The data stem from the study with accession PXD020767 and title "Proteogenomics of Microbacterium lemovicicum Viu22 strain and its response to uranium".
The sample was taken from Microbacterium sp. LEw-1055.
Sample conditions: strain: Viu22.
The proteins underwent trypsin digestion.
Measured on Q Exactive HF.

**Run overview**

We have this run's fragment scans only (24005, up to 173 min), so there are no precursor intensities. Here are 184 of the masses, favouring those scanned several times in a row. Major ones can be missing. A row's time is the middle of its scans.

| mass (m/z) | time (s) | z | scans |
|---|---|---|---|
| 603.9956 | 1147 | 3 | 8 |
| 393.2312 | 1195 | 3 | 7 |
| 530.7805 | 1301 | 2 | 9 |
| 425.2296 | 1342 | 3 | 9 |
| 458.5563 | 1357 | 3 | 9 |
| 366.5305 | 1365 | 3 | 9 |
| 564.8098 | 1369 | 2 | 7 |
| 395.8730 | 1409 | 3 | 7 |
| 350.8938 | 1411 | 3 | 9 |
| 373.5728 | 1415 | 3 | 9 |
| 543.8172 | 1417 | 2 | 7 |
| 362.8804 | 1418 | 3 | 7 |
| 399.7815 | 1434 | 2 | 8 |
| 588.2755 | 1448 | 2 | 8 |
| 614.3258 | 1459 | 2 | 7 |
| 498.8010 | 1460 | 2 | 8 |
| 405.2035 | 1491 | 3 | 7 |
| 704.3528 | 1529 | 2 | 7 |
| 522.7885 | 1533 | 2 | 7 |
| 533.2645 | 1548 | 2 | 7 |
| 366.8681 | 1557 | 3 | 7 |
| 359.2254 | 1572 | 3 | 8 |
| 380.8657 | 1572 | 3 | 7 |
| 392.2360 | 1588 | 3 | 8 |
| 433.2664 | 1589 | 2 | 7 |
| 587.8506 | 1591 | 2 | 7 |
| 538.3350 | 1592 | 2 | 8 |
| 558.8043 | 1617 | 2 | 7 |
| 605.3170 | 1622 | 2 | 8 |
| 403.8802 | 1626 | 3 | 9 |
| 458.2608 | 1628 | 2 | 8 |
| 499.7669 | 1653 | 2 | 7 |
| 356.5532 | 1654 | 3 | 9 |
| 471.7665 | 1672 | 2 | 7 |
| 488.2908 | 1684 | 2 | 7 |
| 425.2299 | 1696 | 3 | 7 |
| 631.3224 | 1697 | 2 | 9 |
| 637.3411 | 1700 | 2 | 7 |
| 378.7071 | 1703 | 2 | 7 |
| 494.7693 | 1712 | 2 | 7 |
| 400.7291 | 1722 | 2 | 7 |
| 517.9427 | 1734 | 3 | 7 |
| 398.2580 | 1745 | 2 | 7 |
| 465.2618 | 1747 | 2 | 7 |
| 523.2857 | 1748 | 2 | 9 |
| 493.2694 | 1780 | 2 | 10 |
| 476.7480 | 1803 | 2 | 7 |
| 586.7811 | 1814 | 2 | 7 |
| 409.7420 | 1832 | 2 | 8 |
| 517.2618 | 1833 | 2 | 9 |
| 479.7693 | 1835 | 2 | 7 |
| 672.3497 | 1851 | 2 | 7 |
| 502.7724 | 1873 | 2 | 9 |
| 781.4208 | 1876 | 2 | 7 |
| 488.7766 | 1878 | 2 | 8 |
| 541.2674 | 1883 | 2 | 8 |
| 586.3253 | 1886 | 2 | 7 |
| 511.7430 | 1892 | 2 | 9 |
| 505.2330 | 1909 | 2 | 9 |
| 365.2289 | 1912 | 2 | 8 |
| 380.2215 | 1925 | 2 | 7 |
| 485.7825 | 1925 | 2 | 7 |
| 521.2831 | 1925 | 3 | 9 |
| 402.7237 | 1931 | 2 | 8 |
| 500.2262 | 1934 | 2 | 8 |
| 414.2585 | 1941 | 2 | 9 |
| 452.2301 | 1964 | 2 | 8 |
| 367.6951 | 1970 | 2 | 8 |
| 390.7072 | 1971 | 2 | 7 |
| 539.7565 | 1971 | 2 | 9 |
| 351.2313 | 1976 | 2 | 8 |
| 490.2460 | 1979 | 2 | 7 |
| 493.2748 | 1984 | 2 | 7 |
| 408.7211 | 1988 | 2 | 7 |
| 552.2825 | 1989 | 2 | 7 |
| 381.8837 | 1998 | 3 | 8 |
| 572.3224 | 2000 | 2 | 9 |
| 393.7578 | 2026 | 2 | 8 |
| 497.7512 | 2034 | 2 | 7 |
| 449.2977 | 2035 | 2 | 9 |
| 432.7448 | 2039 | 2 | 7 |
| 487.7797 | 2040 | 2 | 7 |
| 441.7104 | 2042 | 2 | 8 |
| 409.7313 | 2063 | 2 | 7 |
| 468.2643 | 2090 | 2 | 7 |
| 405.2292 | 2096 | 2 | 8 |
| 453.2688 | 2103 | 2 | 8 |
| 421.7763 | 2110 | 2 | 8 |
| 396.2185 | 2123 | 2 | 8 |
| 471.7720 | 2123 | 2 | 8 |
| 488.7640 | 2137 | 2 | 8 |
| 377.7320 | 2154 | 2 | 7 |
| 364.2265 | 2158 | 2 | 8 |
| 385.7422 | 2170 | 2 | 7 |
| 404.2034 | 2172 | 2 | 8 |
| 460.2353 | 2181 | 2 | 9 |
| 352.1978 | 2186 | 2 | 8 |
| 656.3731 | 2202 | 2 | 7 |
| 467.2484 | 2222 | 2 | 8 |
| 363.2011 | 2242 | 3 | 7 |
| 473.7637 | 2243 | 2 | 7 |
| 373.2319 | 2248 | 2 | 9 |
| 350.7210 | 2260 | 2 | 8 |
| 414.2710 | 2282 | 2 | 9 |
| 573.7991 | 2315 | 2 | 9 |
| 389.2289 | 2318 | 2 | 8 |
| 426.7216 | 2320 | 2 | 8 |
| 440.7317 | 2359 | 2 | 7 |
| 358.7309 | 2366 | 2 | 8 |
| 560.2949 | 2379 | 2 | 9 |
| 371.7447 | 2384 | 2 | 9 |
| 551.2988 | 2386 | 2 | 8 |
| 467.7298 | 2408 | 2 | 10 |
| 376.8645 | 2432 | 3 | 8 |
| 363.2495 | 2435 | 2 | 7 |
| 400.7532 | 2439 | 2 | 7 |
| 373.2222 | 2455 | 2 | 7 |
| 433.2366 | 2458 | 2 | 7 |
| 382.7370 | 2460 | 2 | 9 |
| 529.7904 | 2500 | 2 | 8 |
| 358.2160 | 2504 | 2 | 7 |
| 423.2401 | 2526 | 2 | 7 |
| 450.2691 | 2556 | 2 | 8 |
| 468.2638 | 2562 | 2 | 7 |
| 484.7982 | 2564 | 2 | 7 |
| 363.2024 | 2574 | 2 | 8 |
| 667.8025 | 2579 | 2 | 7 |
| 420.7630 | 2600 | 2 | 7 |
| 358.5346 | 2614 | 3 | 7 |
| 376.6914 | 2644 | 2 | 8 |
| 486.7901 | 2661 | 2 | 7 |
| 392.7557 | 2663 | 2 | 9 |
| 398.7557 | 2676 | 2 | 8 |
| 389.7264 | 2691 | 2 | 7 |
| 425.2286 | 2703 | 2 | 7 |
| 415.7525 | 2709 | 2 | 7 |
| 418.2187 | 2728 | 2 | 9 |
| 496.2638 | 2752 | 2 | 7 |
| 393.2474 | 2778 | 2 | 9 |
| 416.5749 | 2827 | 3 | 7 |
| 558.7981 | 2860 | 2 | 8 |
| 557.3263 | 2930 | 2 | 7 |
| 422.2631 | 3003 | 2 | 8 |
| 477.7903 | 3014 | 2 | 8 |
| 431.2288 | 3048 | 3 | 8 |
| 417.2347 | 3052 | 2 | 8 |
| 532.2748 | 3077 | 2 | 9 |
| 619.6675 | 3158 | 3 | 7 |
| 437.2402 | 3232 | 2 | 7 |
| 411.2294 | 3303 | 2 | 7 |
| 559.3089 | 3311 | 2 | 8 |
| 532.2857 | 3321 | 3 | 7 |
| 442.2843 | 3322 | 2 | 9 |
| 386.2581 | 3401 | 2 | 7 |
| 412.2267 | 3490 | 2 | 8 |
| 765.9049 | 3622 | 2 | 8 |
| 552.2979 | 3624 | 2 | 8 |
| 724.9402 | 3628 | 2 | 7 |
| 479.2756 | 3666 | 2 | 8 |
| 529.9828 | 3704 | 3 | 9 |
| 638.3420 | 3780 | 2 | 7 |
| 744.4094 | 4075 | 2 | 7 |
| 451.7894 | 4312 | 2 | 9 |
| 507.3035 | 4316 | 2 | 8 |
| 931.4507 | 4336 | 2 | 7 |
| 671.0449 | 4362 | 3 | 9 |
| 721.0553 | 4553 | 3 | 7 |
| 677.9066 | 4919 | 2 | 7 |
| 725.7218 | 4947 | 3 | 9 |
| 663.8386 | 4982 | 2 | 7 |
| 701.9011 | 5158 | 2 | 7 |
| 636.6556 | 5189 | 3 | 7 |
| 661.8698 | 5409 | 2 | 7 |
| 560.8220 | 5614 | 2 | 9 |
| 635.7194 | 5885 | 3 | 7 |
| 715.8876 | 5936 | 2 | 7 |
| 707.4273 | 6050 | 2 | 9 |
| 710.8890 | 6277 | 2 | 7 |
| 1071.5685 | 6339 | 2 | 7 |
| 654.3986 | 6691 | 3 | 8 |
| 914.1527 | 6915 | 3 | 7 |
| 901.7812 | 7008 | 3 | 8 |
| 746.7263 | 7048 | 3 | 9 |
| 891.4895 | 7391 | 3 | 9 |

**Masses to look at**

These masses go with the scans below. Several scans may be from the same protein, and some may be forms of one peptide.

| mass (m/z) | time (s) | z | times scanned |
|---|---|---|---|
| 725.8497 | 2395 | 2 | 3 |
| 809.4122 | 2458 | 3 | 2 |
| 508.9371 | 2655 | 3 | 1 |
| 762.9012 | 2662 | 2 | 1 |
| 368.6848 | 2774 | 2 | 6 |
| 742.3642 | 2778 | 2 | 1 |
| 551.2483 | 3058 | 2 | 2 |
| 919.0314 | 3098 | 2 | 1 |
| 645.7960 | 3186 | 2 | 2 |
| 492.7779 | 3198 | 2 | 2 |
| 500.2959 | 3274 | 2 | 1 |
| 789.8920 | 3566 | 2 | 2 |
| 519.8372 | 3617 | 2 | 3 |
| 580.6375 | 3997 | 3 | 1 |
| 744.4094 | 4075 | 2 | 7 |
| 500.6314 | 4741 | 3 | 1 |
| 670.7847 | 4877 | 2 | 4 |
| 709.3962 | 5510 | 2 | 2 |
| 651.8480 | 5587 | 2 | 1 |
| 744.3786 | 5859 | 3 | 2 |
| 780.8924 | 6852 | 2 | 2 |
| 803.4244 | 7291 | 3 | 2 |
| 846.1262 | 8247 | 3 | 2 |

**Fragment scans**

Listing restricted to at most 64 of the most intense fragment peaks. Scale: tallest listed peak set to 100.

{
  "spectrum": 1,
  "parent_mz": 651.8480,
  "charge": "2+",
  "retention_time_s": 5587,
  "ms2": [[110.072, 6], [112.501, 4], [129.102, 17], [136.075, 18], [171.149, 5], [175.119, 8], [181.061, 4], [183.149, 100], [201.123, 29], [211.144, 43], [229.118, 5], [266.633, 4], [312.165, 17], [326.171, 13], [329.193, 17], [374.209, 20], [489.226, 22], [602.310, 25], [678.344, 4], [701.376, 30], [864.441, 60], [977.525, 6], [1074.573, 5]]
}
Assignments: {"175.119": "y1", "329.193": "y3", "489.226": "y4", "864.441": "y7", "977.525": "y8", "1074.573": "y9", "229.118": "b2", "326.171": "b3", "602.310": "b5", "701.376": "b6", "312.165": "y3-NH3", "201.123": "a2", "183.149": "int(LP-CO)", "211.144": "int(LP)", "374.209": "int(PIY)", "136.075": "Y immonium"}
Interpretation: DLPIYVLC[Carbamidomethyl]PGR, probable, 90%

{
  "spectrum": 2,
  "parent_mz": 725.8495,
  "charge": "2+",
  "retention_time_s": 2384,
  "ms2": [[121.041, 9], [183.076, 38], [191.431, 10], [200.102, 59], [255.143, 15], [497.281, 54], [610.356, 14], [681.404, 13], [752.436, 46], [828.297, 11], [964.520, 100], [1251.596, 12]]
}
Assignments: {"497.281": "y4", "610.356": "y5", "681.404": "y6", "752.436": "y7", "964.520": "y9", "1251.596": "y12", "200.102": "b2", "255.143": "y2-NH3", "183.076": "b2-NH3"}
Interpretation: AQDGDPDAALPQPR, probable, 90%

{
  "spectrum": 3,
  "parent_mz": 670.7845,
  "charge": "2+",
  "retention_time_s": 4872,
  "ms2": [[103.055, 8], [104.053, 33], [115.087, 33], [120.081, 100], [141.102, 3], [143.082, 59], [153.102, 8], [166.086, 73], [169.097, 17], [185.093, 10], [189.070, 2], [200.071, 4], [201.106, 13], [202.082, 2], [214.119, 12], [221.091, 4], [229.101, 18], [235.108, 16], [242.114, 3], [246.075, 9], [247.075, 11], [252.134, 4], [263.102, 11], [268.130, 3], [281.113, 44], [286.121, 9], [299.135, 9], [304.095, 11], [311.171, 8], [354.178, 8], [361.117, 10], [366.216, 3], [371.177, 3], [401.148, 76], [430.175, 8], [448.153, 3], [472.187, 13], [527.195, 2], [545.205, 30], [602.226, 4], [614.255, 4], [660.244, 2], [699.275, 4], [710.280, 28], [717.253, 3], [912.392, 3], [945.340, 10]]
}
Assignments: none made
Interpretation: unassigned

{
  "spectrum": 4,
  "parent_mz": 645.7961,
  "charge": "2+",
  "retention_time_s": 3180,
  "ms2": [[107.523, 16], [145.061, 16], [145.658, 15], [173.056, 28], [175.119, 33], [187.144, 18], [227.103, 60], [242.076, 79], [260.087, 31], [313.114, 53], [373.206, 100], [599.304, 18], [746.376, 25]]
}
Assignments: {"373.206": "y3", "599.304": "y5", "746.376": "y6", "173.056": "b2", "260.087": "b3", "242.076": "b3-H2O", "313.114": "b4-H2O", "145.061": "a2", "227.103": "int(PE)"}
Interpretation: DGSAVDFPEPEK, probable, 90%
Protein: Aspartate-semialdehyde dehydrogenase (NMQ05_13960, A0ACD4B3T0, Microbacterium maritypicum)

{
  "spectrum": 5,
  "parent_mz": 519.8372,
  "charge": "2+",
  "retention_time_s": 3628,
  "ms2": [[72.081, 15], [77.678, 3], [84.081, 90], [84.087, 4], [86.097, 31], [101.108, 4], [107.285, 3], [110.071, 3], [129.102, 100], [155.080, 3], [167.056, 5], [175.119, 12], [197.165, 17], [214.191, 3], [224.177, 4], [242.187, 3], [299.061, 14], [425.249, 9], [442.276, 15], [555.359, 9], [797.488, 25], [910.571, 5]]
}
Assignments: {"175.119": "y1", "442.276": "y4", "555.359": "y5", "797.488": "y7", "910.571": "y8", "242.187": "b2", "425.249": "y4-NH3", "224.177": "b2-H2O", "101.108": "a1", "214.191": "a2", "84.081": "K-NH3 immonium", "86.097": "L/I immonium"}
Interpretation: KILELPGLR, confident, 99%
Protein: Aspartate-semialdehyde dehydrogenase (NMQ05_13960, A0ACD4B3T0, Microbacterium maritypicum)

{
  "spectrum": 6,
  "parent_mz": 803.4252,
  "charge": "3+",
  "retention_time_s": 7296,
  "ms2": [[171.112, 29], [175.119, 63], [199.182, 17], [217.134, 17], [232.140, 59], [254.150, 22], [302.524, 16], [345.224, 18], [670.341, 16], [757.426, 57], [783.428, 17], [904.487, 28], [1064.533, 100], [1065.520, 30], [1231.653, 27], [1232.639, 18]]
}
Assignments: {"175.119": "y1", "232.140": "y2", "345.224": "y3", "757.426": "y7", "904.487": "y8", "1064.533": "y9", "171.112": "b2", "670.341": "b6", "783.428": "b7", "1231.653": "b11"}
Interpretation: AVLDDRLPFFGIC[Carbamidomethyl]FGNQLLGR, confident, 99%

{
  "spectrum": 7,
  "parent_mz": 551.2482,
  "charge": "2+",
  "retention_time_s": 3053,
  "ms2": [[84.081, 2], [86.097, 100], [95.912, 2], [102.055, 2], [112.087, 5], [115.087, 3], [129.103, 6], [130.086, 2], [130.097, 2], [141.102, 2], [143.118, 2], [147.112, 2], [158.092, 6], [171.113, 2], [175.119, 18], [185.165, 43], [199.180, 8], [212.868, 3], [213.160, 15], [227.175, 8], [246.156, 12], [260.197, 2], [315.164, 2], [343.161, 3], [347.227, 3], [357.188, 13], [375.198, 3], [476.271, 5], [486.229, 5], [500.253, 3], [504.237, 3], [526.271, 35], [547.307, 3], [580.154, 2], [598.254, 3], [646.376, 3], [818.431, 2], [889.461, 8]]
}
Assignments: none made
Interpretation: no peptide assigned

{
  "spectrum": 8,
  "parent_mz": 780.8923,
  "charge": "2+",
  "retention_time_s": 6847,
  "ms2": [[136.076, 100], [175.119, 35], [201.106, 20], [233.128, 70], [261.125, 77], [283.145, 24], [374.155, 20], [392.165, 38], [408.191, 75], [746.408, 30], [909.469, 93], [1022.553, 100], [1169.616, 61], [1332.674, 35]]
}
Assignments: {"175.119": "y1", "746.408": "y6", "909.469": "y7", "1022.553": "y8", "1169.616": "y9", "1332.674": "y10", "392.165": "b3", "374.155": "b3-H2O", "201.106": "a2", "233.128": "int(PY-CO)", "261.125": "int(PY)", "408.191": "int(PYF)", "136.076": "Y immonium"}
Interpretation: MPYFLYSLEELR, confident, 98%

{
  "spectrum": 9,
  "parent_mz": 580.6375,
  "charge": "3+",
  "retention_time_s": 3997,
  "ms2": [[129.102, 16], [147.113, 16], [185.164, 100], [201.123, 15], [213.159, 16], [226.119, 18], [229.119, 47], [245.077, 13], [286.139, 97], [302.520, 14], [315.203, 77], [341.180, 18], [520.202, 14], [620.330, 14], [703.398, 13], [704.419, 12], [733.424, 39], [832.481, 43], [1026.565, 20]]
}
Assignments: none made
Interpretation: no confident match

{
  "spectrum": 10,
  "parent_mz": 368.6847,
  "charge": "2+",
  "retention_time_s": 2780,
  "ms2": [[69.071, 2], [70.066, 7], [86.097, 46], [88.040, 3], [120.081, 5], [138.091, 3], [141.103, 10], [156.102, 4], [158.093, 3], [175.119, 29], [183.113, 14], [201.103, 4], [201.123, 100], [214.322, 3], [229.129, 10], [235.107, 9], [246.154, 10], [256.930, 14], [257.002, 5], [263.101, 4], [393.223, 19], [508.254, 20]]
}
Assignments: none made
Interpretation: unassigned

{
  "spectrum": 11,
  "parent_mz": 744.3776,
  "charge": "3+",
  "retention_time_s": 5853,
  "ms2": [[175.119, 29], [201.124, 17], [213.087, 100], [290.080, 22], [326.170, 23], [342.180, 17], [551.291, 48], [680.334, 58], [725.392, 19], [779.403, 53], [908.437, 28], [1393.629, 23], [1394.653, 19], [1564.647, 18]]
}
Assignments: {"175.119": "y1", "551.291": "y4", "680.334": "y5", "779.403": "y6", "908.437": "y7", "1393.629": "y11", "725.392": "b9", "213.087": "int(PD)", "290.080": "int(C[Carbamidomethyl]E)", "326.170": "int(IPD)"}
Interpretation: IGGGVAGNVIPDLC[Carbamidomethyl]EVEVNYR, probable, 90%

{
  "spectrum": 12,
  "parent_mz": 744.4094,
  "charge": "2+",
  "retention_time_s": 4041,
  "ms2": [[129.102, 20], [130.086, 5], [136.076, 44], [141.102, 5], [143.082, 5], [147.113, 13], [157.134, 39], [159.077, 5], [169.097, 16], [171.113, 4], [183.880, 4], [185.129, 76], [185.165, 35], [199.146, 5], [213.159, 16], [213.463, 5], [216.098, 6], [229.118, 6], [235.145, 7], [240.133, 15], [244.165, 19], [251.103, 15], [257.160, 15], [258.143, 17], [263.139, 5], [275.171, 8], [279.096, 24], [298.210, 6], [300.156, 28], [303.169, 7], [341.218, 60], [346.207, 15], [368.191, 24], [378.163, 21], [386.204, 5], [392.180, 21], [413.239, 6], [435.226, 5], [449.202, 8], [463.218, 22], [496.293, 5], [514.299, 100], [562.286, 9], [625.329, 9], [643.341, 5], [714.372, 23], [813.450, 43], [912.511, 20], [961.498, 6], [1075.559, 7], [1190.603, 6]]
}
Assignments: {"147.113": "y1", "275.171": "y2", "346.207": "y3", "514.299": "y5", "643.341": "y6", "714.372": "y7", "813.450": "y8", "912.511": "y9", "1190.603": "y11", "185.129": "b2", "298.210": "b3", "413.239": "b4", "129.102": "y1-H2O", "130.086": "y1-NH3", "257.160": "y2-H2O", "258.143": "y2-NH3", "625.329": "y6-H2O", "157.134": "a2", "141.102": "int(PA-CO)", "143.082": "int(AA)", "169.097": "int(PA)", "171.113": "int(VA)", "229.118": "int(ID)", "235.145": "int(YV-CO)", "240.133": "int(PAA)", "251.103": "int(DY-CO)", "263.139": "int(YV)", "279.096": "int(DY)", "300.156": "int(AID)", "368.191": "int(PAAQ)", "378.163": "int(DYV)", "392.180": "int(IDY)", "463.218": "int(AIDY)", "136.076": "Y immonium"}
Interpretation: IAIDYVVAEPAAQK, confident, 99%

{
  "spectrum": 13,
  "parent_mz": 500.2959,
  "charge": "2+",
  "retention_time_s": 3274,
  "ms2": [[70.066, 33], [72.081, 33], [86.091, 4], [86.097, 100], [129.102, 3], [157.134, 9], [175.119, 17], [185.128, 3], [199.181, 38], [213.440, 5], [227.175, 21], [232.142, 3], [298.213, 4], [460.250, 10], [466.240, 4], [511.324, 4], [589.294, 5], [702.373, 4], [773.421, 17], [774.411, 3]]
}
Assignments: {"175.119": "y1", "460.250": "y4", "589.294": "y5", "702.373": "y6", "773.421": "y7", "227.175": "b2", "298.213": "b3", "199.181": "a2", "157.134": "int(LA-CO)", "185.128": "int(LA)", "72.081": "V immonium", "86.097": "L/I immonium"}
Interpretation: ILAIEGVER, confident, 99%
Protein: AsnC family transcriptional regulator (MTE01_17390, A0A4Y3QKI4, Microbacterium testaceum)

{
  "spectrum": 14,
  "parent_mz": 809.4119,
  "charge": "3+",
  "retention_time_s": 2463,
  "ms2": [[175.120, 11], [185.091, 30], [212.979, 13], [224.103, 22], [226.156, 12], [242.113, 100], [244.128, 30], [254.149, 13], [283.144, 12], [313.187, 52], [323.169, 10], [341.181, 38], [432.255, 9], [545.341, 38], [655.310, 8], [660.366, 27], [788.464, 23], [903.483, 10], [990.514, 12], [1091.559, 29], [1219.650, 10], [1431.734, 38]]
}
Assignments: none made
Interpretation: not identified

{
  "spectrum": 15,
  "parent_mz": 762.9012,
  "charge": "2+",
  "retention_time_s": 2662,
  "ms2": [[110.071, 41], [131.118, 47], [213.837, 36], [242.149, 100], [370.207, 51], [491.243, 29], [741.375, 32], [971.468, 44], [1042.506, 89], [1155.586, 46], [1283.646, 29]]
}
Assignments: {"741.375": "y7", "971.468": "y9", "1042.506": "y10", "1155.586": "y11", "1283.646": "y12", "242.149": "b2", "370.207": "b3", "110.071": "H immonium"}
Interpretation: LQQLATEHLMGARG, probable, 90%

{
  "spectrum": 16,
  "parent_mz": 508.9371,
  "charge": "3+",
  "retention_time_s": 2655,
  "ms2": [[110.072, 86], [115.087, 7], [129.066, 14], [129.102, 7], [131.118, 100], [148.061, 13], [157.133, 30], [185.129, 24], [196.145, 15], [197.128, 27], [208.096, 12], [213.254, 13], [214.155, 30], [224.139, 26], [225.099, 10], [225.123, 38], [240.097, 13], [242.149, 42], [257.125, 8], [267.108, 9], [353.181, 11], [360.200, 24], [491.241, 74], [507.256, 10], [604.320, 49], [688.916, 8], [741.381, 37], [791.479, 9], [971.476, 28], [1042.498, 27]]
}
Same neutral mass as scan 15, at another charge and at about the same time. Shared peaks include that scan's b2, y7, y9 and y10.
Assignments: {"360.200": "y4", "491.241": "y5", "604.320": "y6", "741.381": "y7", "971.476": "y9", "1042.498": "y10", "242.149": "b2", "224.139": "b2-H2O", "225.123": "b2-NH3", "353.181": "b3-NH3", "214.155": "a2", "129.066": "int(GA)", "157.133": "int(LA-CO)", "185.129": "int(LA)", "257.125": "int(QQ)", "267.108": "int(EH)", "110.072": "H immonium"}
Interpretation: LQQLATEHLMGARG, confident, 99%

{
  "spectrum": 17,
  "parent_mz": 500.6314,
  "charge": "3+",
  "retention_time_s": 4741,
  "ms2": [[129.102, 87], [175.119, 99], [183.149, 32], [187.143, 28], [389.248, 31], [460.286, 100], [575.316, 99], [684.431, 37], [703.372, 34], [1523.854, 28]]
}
Assignments: {"175.119": "y1", "389.248": "y3", "460.286": "y4", "575.316": "y5", "703.372": "y6", "684.431": "b6", "187.143": "a2"}
Interpretation: TLKLEVLQDALTR, confident, 99%

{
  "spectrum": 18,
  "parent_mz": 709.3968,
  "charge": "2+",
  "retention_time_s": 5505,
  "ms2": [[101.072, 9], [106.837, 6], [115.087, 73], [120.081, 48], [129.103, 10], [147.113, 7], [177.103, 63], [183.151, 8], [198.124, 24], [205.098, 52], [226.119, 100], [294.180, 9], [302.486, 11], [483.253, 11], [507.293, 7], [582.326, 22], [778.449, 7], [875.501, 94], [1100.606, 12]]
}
Assignments: {"147.113": "y1", "294.180": "y2", "507.293": "y4", "778.449": "y7", "875.501": "y8", "1100.606": "y10", "205.098": "b2", "129.103": "y1-H2O", "177.103": "a2", "198.124": "int(PQ-CO)", "226.119": "int(PQ)", "483.253": "int(PGTIN)", "582.326": "int(PGTINV)", "101.072": "Q immonium", "120.081": "F immonium"}
Interpretation: GFLPQPGTINVFK, confident, 99%

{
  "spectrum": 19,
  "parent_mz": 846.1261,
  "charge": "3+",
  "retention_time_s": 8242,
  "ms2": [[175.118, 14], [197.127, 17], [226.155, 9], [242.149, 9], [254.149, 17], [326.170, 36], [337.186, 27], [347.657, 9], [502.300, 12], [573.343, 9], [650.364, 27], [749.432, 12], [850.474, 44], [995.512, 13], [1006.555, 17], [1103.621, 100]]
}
Assignments: {"175.118": "y1", "650.364": "y5", "749.432": "y6", "850.474": "y7", "1006.555": "y9", "1103.621": "y10", "242.149": "b3", "502.300": "b5", "573.343": "b6", "995.512": "b9", "197.127": "int(PV)", "254.149": "int(PGV)", "326.170": "int(PVE)"}
Interpretation: AGLFLAMQYPVEIPGVTVTNFLR, probable, 90%
Protein: ABC transporter ATP-binding protein (MTE01_29520, A0A4Y3QQK3, Microbacterium testaceum)

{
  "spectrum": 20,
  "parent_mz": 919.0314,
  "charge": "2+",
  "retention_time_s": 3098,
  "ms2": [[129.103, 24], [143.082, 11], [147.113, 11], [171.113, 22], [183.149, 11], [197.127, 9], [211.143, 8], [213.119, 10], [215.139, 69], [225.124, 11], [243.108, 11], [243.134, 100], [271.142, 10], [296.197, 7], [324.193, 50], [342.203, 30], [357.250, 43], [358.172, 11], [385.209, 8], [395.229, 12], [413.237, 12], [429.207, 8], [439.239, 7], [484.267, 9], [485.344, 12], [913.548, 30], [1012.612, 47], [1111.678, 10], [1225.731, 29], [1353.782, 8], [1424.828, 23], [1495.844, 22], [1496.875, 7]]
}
Assignments: {"147.113": "y1", "357.250": "y3", "485.344": "y4", "913.548": "y9", "1012.612": "y10", "1111.678": "y11", "1225.731": "y12", "1353.782": "y13", "1424.828": "y14", "1495.844": "y15", "243.134": "b2", "342.203": "b3", "413.237": "b4", "484.267": "b5", "129.103": "y1-H2O", "225.124": "b2-H2O", "324.193": "b3-H2O", "395.229": "b4-H2O", "215.139": "a2", "143.082": "int(AA)", "171.113": "int(VA)", "183.149": "int(PI-CO)", "211.143": "int(PI)", "243.108": "int(QN)", "271.142": "int(AAQ)", "358.172": "int(ANTA)"}
Interpretation: ELVAAQNVVANTAAKPIK, confident, 99%

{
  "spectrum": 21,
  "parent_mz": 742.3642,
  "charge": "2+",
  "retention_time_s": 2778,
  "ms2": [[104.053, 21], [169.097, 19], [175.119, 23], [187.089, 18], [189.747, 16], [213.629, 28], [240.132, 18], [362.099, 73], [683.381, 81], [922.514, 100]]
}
Assignments: {"175.119": "y1", "683.381": "y7", "922.514": "y10", "362.099": "b3", "169.097": "int(PA)", "104.053": "M immonium"}
Interpretation: MDDLSPAAPAAPATR, probable, 90%

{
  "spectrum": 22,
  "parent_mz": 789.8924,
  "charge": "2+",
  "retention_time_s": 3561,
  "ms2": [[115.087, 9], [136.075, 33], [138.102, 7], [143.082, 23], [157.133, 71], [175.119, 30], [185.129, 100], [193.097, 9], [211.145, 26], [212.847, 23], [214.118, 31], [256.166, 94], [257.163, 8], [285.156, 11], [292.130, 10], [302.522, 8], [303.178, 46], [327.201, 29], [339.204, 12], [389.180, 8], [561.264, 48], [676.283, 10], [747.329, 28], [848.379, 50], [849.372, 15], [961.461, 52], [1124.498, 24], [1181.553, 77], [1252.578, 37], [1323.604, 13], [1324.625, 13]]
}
Assignments: {"175.119": "y1", "303.178": "y2", "561.264": "y4", "676.283": "y5", "747.329": "y6", "848.379": "y7", "961.461": "y8", "1181.553": "y10", "1252.578": "y11", "1323.604": "y12", "185.129": "b2", "256.166": "b3", "327.201": "b4", "157.133": "a2", "115.087": "int(AA-CO)", "143.082": "int(AA)", "214.118": "int(AAA)", "292.130": "int(AGY)", "136.075": "Y immonium"}
Interpretation: ALAAAGYLTADEEQR, confident, 99%

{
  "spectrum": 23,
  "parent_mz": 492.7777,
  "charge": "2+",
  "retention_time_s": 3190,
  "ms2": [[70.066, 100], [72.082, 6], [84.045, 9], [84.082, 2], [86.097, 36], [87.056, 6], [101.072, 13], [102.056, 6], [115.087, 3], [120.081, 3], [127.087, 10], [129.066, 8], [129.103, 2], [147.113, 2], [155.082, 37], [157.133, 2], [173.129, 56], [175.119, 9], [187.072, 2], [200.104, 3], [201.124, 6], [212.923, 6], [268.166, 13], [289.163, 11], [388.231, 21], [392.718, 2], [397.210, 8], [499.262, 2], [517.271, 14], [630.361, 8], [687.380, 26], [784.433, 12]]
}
Assignments: {"175.119": "y1", "289.163": "y3", "388.231": "y4", "517.271": "y5", "630.361": "y6", "687.380": "y7", "784.433": "y8", "392.718": "y8++", "201.124": "b2", "499.262": "y5-H2O", "173.129": "a2", "127.087": "int(PG-CO)", "155.082": "int(PG)", "268.166": "int(LPG)", "397.210": "int(PGLE)", "70.066": "P immonium", "72.082": "V immonium", "84.045": "E-H2O immonium", "86.097": "L/I immonium", "102.056": "E immonium"}
Interpretation: SLPGLEVGGR, confident, 99%

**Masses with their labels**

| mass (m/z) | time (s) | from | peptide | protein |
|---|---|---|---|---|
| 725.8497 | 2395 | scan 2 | AQDGDPDAALPQPR | - |
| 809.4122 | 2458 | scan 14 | unassigned | - |
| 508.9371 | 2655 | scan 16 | LQQLATEHLMGARG | - |
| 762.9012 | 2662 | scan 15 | LQQLATEHLMGARG | - |
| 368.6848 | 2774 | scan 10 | unassigned | - |
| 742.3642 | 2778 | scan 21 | MDDLSPAAPAAPATR | - |
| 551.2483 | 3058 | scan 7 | unassigned | - |
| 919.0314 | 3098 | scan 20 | ELVAAQNVVANTAAKPIK | - |
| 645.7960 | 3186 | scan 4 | DGSAVDFPEPEK | Aspartate-semialdehyde dehydrogenase (A0ACD4B3T0) |
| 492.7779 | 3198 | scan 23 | SLPGLEVGGR | - |
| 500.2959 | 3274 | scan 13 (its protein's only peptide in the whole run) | ILAIEGVER | AsnC family transcriptional regulator (A0A4Y3QKI4) (rests on one peptide) |
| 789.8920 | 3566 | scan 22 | ALAAAGYLTADEEQR | - |
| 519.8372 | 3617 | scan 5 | KILELPGLR | Aspartate-semialdehyde dehydrogenase (A0ACD4B3T0) |
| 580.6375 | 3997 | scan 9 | unassigned | - |
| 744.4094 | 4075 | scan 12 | IAIDYVVAEPAAQK | - |
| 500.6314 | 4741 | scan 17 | TLKLEVLQDALTR | - |
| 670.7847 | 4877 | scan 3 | unassigned | - |
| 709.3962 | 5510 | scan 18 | GFLPQPGTINVFK | - |
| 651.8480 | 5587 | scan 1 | DLPIYVLC[Carbamidomethyl]PGR | - |
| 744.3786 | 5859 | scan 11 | IGGGVAGNVIPDLC[Carbamidomethyl]EVEVNYR | - |
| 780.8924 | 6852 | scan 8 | MPYFLYSLEELR | - |
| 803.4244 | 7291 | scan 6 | AVLDDRLPFFGIC[Carbamidomethyl]FGNQLLGR | - |
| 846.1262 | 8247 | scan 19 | AGLFLAMQYPVEIPGVTVTNFLR | ABC transporter ATP-binding protein (A0A4Y3QQK3) |

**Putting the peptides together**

- Scans 4 and 5: 2 peptides of Aspartate-semialdehyde dehydrogenase (NMQ05_13960, A0ACD4B3T0, Microbacterium maritypicum). These scans cover residues 194-205 and 241-249 of its 356 residues.